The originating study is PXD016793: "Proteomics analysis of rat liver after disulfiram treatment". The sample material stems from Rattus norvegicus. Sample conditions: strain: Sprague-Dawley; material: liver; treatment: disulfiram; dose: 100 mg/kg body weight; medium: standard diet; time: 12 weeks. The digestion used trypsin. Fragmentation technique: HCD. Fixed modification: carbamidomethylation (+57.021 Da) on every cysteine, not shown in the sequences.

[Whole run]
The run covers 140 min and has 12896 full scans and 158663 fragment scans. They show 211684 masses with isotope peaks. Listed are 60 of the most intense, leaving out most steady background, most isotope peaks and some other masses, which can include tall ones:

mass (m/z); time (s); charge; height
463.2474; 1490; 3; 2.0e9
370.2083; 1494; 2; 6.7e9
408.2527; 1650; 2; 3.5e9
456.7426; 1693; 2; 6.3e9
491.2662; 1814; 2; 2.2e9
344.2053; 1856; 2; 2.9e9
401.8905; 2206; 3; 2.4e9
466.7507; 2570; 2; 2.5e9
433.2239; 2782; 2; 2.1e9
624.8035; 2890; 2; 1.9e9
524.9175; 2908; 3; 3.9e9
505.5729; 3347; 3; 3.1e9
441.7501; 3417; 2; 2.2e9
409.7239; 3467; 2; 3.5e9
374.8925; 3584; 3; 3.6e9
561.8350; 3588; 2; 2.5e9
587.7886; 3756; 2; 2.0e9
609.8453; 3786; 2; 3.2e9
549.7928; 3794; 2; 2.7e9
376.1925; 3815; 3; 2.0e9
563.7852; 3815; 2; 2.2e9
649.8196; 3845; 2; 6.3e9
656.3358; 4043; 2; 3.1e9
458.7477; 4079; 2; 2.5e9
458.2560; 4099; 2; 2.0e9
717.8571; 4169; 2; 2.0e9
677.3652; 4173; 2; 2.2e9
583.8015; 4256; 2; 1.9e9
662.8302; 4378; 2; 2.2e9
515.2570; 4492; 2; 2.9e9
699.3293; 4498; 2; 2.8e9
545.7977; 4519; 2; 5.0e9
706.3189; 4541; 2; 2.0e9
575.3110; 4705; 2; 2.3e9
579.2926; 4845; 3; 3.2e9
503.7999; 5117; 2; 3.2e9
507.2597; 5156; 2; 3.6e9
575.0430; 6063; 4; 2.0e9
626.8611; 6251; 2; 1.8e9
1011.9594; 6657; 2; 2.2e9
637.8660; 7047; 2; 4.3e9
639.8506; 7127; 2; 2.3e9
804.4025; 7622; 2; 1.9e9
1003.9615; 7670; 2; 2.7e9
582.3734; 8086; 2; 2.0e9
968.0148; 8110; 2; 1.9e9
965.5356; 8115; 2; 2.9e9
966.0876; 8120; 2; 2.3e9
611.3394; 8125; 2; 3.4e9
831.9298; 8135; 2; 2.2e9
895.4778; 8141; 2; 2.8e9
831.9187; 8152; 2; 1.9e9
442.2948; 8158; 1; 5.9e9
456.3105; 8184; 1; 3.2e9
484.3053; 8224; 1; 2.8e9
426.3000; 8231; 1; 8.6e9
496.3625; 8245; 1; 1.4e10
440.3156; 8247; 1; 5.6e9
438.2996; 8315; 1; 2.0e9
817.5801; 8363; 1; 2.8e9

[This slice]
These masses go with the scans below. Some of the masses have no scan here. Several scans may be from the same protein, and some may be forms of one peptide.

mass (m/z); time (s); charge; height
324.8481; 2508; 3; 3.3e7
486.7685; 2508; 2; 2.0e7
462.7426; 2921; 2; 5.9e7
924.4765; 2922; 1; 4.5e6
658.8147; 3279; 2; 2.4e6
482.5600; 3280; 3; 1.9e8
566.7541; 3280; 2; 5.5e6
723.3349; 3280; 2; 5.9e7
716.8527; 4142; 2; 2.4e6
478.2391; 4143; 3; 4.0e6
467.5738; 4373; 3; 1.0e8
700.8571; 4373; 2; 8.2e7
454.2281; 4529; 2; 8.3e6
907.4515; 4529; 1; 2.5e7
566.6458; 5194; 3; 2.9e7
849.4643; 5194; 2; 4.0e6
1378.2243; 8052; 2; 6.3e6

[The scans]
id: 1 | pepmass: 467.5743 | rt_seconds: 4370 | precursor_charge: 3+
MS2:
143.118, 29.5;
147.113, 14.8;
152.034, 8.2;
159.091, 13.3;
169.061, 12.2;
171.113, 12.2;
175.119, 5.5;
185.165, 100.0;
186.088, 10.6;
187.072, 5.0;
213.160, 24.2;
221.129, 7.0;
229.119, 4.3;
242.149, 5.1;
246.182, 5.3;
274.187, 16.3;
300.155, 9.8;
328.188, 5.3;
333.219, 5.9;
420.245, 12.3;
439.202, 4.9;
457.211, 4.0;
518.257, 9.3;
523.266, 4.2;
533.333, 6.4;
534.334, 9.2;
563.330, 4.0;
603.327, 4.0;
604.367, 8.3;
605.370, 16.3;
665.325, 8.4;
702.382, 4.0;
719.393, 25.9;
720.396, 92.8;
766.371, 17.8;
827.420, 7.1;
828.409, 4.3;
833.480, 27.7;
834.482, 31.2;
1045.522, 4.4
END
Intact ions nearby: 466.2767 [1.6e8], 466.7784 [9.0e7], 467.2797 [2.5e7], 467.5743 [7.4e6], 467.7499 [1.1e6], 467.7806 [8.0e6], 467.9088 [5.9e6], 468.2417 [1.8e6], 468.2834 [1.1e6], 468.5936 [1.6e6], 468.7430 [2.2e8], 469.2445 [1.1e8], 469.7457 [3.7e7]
Interpretation: GQGIAFSHGNVWK 90%
From: Cytochrome P450 2C13, male-specific (Cyp2c13, P20814)
Marked peaks: 147.113 -> y1; 159.091 -> W immonium; 169.061 -> b2-NH3; 186.088 -> b2; 523.266 -> y9 2+; 603.327 -> y5; 827.420 -> y7; 1045.522 -> y9
Probable second peptide in the scan: VLDALSSVK (2+, m/z 466.28): 213.160 -> b2; 246.182 -> y2; 328.188 -> b3; 420.245 -> y4; 533.333 -> y5; 604.367 -> y6; 719.393 -> y7

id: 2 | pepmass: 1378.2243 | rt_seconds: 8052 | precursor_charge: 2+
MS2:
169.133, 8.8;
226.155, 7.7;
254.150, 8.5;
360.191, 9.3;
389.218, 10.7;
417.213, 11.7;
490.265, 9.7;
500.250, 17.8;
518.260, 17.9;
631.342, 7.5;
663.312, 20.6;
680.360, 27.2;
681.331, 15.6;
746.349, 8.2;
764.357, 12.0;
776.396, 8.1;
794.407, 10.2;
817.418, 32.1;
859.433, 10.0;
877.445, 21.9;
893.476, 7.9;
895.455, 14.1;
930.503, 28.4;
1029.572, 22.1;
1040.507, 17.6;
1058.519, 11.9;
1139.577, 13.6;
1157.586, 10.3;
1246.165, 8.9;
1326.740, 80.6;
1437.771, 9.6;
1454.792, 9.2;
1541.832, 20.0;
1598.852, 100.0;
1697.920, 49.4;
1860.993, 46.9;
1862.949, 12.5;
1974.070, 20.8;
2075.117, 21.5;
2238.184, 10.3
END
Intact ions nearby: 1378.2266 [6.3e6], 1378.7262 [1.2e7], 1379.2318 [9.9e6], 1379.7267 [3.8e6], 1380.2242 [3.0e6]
Interpretation: TYGPVYTLYVGSQPTVVLHGYEALK 99%
From: Cytochrome P450 2C13, male-specific (Cyp2c13, P20814)
Marked peaks: 254.150 -> internal-GPV; 360.191 -> internal-PVY; 417.213 -> internal-YGPV; 490.265 -> a5; 500.250 -> b5-H2O; 518.260 -> b5; 663.312 -> b6-H2O; 680.360 -> y6; 764.357 -> b7-H2O; 817.418 -> y7; 877.445 -> b8-H2O; 895.455 -> b8; 930.503 -> y8; 1029.572 -> y9; 1040.507 -> b9-H2O; 1058.519 -> b9; 1139.577 -> b10-H2O; 1157.586 -> b10; 1246.165 -> y23 2+; 1326.740 -> y12; 1437.771 -> y13-NH3; 1454.792 -> y13; 1541.832 -> y14; 1598.852 -> y15; 1697.920 -> y16; 1860.993 -> y17; 1974.070 -> y18; 2075.117 -> y19; 2238.184 -> y20

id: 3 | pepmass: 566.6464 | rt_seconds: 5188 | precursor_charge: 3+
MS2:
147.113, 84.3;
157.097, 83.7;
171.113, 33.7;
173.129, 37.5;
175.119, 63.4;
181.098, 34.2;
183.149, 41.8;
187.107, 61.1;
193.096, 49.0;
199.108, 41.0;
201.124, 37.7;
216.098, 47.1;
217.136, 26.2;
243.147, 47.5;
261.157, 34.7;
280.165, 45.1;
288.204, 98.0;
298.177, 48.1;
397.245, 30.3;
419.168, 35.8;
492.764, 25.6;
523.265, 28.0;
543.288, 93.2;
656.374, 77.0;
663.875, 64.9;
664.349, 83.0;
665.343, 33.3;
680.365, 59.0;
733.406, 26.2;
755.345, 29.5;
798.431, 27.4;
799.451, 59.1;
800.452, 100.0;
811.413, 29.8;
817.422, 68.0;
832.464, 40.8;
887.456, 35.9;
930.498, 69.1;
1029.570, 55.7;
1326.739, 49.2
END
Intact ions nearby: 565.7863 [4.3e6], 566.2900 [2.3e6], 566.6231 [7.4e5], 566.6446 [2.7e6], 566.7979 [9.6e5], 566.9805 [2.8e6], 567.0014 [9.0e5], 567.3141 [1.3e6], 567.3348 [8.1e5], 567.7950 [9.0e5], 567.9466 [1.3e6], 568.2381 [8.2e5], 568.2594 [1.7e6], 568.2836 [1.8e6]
Compared with scan 2, this peptide measures about 1057.52 Da lighter. Recurring here: scan 2's y6, y7, y8, y9 and y12.
Interpretation: VGSQPTVVLHGYEALK 90%
From: Cytochrome P450 2C13, male-specific (Cyp2c13, P20814)
Marked peaks: 147.113 -> y1; 157.097 -> b2; 280.165 -> internal-PTV-H2O; 298.177 -> internal-PTV; 397.245 -> internal-PTVV; 663.875 -> y12 2+; 680.365 -> y6; 817.422 -> y7; 930.498 -> y8; 1029.570 -> y9; 1326.739 -> y12

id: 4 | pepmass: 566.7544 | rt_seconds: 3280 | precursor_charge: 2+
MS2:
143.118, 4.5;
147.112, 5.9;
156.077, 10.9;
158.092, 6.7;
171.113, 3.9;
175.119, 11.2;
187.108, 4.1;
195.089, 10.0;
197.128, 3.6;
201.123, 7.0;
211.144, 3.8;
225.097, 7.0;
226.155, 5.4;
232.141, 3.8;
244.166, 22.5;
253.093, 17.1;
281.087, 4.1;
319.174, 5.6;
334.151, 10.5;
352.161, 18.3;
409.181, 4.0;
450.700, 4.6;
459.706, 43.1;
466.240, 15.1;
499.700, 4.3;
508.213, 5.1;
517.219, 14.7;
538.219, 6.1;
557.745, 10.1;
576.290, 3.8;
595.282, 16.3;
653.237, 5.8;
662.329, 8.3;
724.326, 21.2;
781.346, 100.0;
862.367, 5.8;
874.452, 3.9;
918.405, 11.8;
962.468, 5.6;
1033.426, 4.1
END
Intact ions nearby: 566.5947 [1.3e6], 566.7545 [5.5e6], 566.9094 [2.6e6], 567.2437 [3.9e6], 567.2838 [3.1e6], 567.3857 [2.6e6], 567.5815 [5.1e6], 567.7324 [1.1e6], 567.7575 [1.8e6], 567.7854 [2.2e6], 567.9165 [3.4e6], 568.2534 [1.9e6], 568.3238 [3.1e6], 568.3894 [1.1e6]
Interpretation: VDHGEEFSGR 99%
From: Cytochrome P450 2C13, male-specific (Cyp2c13, P20814)
Marked peaks: 158.092 -> y1-NH3; 175.119 -> y1; 187.108 -> a2; 195.089 -> internal-HG; 225.097 -> internal-DH-CO; 232.141 -> y2; 253.093 -> internal-DH; 319.174 -> y3; 334.151 -> b3-H2O; 352.161 -> b3; 409.181 -> b4; 450.700 -> y8-H2O 2+; 459.706 -> y8 2+; 466.240 -> y4; 508.213 -> y9-H2O 2+; 517.219 -> y9 2+; 538.219 -> b5; 557.745 -> p-H2O 2+; 595.282 -> y5; 724.326 -> y6; 781.346 -> y7; 918.405 -> y8; 1033.426 -> y9

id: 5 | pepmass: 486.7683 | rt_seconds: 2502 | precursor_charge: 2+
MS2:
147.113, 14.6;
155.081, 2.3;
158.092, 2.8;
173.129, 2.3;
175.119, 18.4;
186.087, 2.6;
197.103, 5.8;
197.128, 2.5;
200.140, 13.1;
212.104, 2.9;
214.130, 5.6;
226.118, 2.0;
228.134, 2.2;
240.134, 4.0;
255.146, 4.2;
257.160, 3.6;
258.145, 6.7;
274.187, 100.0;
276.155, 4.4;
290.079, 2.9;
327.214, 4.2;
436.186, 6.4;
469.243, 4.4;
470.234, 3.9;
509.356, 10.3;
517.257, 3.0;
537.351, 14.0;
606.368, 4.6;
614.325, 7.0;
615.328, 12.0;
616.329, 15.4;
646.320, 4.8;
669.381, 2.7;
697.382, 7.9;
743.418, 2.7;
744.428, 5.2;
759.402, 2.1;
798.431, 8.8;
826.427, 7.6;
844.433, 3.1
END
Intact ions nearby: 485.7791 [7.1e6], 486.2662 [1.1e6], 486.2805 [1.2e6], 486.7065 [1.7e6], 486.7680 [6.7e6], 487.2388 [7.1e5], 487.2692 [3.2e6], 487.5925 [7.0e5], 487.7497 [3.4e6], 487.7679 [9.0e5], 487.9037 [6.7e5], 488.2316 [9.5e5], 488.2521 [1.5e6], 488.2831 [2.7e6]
Interpretation: GRLPICEK 99%
From: Cytochrome P450 2C13, male-specific (Cyp2c13, P20814)
Marked peaks: 147.113 -> y1; 197.103 -> b2-NH3; 214.130 -> b2; 258.145 -> y2-H2O; 276.155 -> y2; 327.214 -> b3; 436.186 -> y3; 509.356 -> a5; 537.351 -> b5; 646.320 -> y5; 697.382 -> b6; 759.402 -> y6; 798.431 -> a7; 826.427 -> b7

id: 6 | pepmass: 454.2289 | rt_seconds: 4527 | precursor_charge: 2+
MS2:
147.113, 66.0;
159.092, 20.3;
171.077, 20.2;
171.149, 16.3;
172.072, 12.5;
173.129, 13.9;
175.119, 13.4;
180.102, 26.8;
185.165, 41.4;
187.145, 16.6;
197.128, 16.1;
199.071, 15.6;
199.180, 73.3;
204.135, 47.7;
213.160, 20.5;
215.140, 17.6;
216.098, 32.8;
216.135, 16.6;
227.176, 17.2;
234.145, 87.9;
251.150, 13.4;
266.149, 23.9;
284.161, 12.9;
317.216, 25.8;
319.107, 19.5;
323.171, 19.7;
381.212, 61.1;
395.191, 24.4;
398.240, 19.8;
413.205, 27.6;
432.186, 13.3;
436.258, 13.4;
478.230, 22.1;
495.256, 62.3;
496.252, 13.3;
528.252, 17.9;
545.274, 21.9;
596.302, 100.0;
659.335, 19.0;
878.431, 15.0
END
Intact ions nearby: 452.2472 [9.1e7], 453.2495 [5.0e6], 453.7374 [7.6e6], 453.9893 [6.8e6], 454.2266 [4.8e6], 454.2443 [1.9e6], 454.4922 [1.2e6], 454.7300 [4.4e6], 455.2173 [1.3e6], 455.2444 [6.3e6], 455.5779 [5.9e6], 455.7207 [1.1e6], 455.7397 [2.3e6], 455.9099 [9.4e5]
Interpretation: (pyro)-QSLTNFSK 99%
From: Cytochrome P450 2C13, male-specific (Cyp2c13, P20814)
Marked peaks: 147.113 -> y1; 171.077 -> a2; 187.145 -> internal-LT-CO; 197.128 -> internal-LT-H2O; 199.071 -> b2; 215.140 -> internal-LT; 216.098 -> internal-TN; 216.135 -> y2-H2O; 234.145 -> y2; 284.161 -> a3; 381.212 -> y3; 395.191 -> b4-H2O; 413.205 -> b4; 478.230 -> y4-NH3; 495.256 -> y4; 596.302 -> y5

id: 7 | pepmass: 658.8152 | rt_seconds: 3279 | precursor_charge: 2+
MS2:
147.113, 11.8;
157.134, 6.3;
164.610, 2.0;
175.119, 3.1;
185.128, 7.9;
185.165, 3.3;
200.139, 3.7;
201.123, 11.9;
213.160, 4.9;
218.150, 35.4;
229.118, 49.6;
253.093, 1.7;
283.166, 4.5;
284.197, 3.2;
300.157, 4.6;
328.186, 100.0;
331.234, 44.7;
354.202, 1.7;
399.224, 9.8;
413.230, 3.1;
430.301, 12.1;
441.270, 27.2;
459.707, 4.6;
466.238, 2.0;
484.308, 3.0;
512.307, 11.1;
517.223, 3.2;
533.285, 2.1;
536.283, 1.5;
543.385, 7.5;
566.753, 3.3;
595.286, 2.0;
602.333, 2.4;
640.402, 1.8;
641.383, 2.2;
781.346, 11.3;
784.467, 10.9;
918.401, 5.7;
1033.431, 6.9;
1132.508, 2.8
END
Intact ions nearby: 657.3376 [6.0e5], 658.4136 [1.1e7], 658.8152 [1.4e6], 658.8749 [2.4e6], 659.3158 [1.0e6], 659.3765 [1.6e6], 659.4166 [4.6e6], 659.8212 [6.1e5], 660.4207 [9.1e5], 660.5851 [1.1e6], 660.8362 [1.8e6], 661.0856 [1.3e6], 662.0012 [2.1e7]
Relative to scan 4, this peptide measures about 184.12 Da heavier. The two peak together, so the shorter may have broken off the longer in the ion source. The peaks in common include scan 4's y1, y4, y5, y7, y8, y8 2+, y9 and y9 2+. Moved by the same mass: scan 4's b3 to 536.283 (b5 here).
Interpretation: ALVDHGEEFSGR 99%
From: Cytochrome P450 2C13, male-specific (Cyp2c13, P20814)
Marked peaks: 157.134 -> a2; 175.119 -> y1; 185.128 -> b2; 284.197 -> b3; 399.224 -> b4; 459.707 -> y8 2+; 466.238 -> y4; 517.223 -> y9 2+; 536.283 -> b5; 566.753 -> y10 2+; 595.286 -> y5; 781.346 -> y7; 918.401 -> y8; 1033.431 -> y9; 1132.508 -> y10

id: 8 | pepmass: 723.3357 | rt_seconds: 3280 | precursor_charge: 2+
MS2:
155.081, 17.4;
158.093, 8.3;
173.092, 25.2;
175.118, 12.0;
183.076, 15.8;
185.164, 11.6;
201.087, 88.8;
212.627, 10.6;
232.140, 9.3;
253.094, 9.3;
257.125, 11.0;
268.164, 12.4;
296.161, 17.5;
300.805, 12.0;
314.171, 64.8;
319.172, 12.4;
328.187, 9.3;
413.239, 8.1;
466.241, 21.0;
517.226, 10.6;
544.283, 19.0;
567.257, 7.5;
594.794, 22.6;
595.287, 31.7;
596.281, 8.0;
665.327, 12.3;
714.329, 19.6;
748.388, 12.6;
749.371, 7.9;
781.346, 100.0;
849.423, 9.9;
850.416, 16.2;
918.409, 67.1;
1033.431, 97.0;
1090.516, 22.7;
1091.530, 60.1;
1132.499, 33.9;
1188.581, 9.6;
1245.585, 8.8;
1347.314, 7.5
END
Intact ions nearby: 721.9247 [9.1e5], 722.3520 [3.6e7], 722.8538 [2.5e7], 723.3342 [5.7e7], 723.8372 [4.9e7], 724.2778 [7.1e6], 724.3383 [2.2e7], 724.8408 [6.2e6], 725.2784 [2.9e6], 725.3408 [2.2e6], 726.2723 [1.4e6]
Compared with scan 7, this peptide measures about 129.04 Da heavier. The two peak together, so the shorter may have broken off the longer in the ion source. The peaks in common include that scan's y1, y4, y5, y7, y8, y9, y9 2+ and y10. Shifted by that mass: scan 7's b2 to 314.171 (b3 here), b3 to 413.239 (b4 here), b5 to 665.327 (b6 here).
Interpretation: EALVDHGEEFSGR 99%
From: Cytochrome P450 2C13, male-specific (Cyp2c13, P20814)
Marked peaks: 158.093 -> y1-NH3; 173.092 -> a2; 175.118 -> y1; 183.076 -> b2-H2O; 201.087 -> b2; 232.140 -> y2; 253.094 -> internal-DH; 296.161 -> b3-H2O; 314.171 -> b3; 319.172 -> y3; 328.187 -> internal-LVD; 413.239 -> b4; 466.241 -> y4; 517.226 -> y9 2+; 595.287 -> y5; 665.327 -> b6; 714.329 -> p-H2O 2+; 781.346 -> y7; 918.409 -> y8; 1033.431 -> y9; 1132.499 -> y10; 1245.585 -> y11

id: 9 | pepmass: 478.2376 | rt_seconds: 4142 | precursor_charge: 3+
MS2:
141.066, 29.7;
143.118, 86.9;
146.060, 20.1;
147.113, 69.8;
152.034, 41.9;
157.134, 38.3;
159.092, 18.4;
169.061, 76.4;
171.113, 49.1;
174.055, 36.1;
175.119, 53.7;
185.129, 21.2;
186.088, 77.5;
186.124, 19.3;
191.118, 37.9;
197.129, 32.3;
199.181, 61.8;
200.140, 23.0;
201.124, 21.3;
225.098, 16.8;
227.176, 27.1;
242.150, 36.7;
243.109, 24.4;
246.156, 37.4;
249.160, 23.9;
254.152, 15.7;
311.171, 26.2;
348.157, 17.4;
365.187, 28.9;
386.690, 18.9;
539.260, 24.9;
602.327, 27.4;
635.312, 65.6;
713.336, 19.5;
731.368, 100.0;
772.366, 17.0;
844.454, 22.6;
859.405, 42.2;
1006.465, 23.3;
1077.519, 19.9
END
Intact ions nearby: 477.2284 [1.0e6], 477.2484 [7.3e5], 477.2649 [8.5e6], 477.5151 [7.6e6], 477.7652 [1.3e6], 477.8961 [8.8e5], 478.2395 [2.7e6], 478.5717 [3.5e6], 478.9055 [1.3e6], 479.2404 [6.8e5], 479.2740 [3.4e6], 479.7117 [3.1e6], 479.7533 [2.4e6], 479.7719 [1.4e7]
Against scan 1, this peptide measures about 31.99 Da heavier. The peaks in common include that scan's b2 and y1. Moved by the same mass, divided by the ion's charge: that scan's y5 to 635.312, y7 to 859.405, y9 to 1077.519, y9 2+ to 539.260.
Interpretation: GQGIAFSHGNVW(diox)K 90%
From: Cytochrome P450 2C13, male-specific (Cyp2c13, P20814)
Marked peaks: 147.113 -> y1; 159.092 -> W immonium; 169.061 -> b2-NH3; 186.088 -> b2; 225.098 -> b3-H2O; 242.150 -> internal-GIA; 243.109 -> b3; 348.157 -> y2-NH3; 365.187 -> y2; 386.690 -> y6 2+; 539.260 -> y9 2+; 635.312 -> y5; 772.366 -> y6; 859.405 -> y7; 1006.465 -> y8; 1077.519 -> y9

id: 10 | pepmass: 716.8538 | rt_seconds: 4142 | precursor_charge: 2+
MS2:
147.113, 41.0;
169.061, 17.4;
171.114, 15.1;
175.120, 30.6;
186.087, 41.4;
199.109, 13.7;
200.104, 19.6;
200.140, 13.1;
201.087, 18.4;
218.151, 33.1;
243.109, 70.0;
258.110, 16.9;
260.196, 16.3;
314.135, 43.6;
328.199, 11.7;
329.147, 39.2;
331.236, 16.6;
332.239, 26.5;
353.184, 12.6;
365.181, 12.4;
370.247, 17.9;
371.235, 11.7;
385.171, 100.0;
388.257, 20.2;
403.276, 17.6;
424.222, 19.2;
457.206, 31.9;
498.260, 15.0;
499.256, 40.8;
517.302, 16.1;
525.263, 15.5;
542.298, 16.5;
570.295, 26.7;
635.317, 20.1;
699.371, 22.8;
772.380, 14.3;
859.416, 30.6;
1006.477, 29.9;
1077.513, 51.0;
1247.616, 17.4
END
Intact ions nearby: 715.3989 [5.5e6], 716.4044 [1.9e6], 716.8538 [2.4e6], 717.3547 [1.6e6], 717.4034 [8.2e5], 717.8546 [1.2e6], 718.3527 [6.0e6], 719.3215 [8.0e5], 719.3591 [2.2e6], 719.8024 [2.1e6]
Same neutral mass as scan 9, in a different charge state and at about the same time. Shared peaks include scan 9's b3, y1, y2, y5, y6, y7, y8 and y9.
Interpretation: GQGIAFSHGNVW(diox)K 90%
From: Cytochrome P450 2C13, male-specific (Cyp2c13, P20814)
Marked peaks: 147.113 -> y1; 169.061 -> b2-NH3; 186.087 -> b2; 243.109 -> b3; 365.181 -> y2; 635.317 -> y5; 772.380 -> y6; 859.416 -> y7; 1006.477 -> y8; 1077.513 -> y9; 1247.616 -> y11

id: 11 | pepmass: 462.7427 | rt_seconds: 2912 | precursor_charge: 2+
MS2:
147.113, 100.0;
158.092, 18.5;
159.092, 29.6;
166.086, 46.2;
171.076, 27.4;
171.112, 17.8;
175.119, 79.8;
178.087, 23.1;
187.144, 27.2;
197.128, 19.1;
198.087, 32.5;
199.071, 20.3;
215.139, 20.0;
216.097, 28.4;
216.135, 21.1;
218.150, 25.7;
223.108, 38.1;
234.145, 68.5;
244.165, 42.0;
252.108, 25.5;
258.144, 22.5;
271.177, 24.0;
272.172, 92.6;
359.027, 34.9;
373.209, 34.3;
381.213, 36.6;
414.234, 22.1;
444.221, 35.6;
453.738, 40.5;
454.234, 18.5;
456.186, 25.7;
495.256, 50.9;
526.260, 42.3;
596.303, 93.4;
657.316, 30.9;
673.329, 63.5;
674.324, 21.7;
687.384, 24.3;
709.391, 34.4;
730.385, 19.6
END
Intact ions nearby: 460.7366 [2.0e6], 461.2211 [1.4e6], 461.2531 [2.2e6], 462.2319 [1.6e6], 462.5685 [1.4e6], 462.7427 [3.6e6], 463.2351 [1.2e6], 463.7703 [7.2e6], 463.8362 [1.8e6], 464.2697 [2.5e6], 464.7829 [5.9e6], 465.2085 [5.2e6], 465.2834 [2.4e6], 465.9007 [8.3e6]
Against scan 6, this peptide measures about 17.03 Da heavier. Shared peaks include that scan's y1, y2, y3, y4 and y5. Shifted by that mass: that scan's b2 to 216.097.
Interpretation: QSLTNFSK 99%
From: Cytochrome P450 2C13, male-specific (Cyp2c13, P20814)
Marked peaks: 147.113 -> y1; 187.144 -> internal-LT-CO; 197.128 -> internal-LT-H2O; 198.087 -> b2-H2O; 199.071 -> b2-NH3; 215.139 -> internal-LT; 216.097 -> b2; 216.135 -> y2-H2O; 234.145 -> y2; 381.213 -> y3; 453.738 -> p-H2O 2+; 454.234 -> p-NH3 2+; 495.256 -> y4; 526.260 -> b5-H2O; 596.303 -> y5; 673.329 -> b6-H2O; 709.391 -> y6

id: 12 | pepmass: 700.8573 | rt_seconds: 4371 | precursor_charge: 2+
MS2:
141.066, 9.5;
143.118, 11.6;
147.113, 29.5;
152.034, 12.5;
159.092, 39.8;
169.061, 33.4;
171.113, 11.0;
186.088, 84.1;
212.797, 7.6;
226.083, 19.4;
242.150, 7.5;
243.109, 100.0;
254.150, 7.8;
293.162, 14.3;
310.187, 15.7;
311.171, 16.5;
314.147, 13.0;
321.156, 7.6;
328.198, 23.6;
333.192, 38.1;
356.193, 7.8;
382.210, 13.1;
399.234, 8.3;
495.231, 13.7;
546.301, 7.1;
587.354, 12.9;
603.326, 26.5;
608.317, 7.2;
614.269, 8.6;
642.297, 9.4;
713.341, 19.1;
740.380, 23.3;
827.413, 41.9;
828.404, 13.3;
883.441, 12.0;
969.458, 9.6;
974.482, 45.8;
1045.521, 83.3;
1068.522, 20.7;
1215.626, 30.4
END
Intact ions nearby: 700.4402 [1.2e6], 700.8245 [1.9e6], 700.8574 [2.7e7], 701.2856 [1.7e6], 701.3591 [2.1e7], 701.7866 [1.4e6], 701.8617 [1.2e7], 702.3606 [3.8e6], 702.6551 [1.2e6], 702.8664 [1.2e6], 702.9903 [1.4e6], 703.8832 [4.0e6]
Same neutral mass as scan 1, in a different charge state and at about the same time. The peaks in common include scan 1's b2, y1, y5, y7 and y9.
Interpretation: GQGIAFSHGNVWK 99%
From: Cytochrome P450 2C13, male-specific (Cyp2c13, P20814)
Marked peaks: 143.118 -> internal-GI-CO; 147.113 -> y1; 159.092 -> W immonium; 169.061 -> b2-NH3; 171.113 -> internal-GI; 186.088 -> b2; 226.083 -> b3-NH3; 242.150 -> internal-GIA; 243.109 -> b3; 328.198 -> a4; 333.192 -> y2; 356.193 -> b4; 546.301 -> y4; 603.326 -> y5; 608.317 -> y11 2+; 740.380 -> y6; 827.413 -> y7; 969.458 -> b10; 974.482 -> y8; 1045.521 -> y9; 1068.522 -> b11; 1215.626 -> y11

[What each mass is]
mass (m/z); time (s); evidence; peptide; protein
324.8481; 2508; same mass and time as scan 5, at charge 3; GRLPICEK; Cyp2c13
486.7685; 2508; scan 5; GRLPICEK; Cyp2c13
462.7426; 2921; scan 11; QSLTNFSK; Cyp2c13
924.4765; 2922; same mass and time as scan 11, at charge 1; QSLTNFSK; Cyp2c13
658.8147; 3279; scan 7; ALVDHGEEFSGR; Cyp2c13
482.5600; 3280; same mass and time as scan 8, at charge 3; EALVDHGEEFSGR; Cyp2c13
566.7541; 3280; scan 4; VDHGEEFSGR; Cyp2c13
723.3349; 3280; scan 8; EALVDHGEEFSGR; Cyp2c13
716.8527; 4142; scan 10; GQGIAFSHGNVW(diox)K; Cyp2c13
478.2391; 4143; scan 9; GQGIAFSHGNVW(diox)K; Cyp2c13
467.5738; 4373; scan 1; GQGIAFSHGNVWK; Cyp2c13
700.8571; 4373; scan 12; GQGIAFSHGNVWK; Cyp2c13
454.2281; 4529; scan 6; (pyro)-QSLTNFSK; Cyp2c13
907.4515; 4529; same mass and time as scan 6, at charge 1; (pyro)-QSLTNFSK; Cyp2c13
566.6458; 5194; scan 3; VGSQPTVVLHGYEALK; Cyp2c13
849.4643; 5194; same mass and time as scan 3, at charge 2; VGSQPTVVLHGYEALK; Cyp2c13
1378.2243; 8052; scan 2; TYGPVYTLYVGSQPTVVLHGYEALK; Cyp2c13

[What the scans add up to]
- Scans 1, 2, 3, 4, 5, 6, 7, 8, 9, 10, 11 and 12: 8 peptides of Cytochrome P450 2C13, male-specific (Cyp2c13, P20814). These scans cover residues 52-105 and 109-121 of its 490 residues.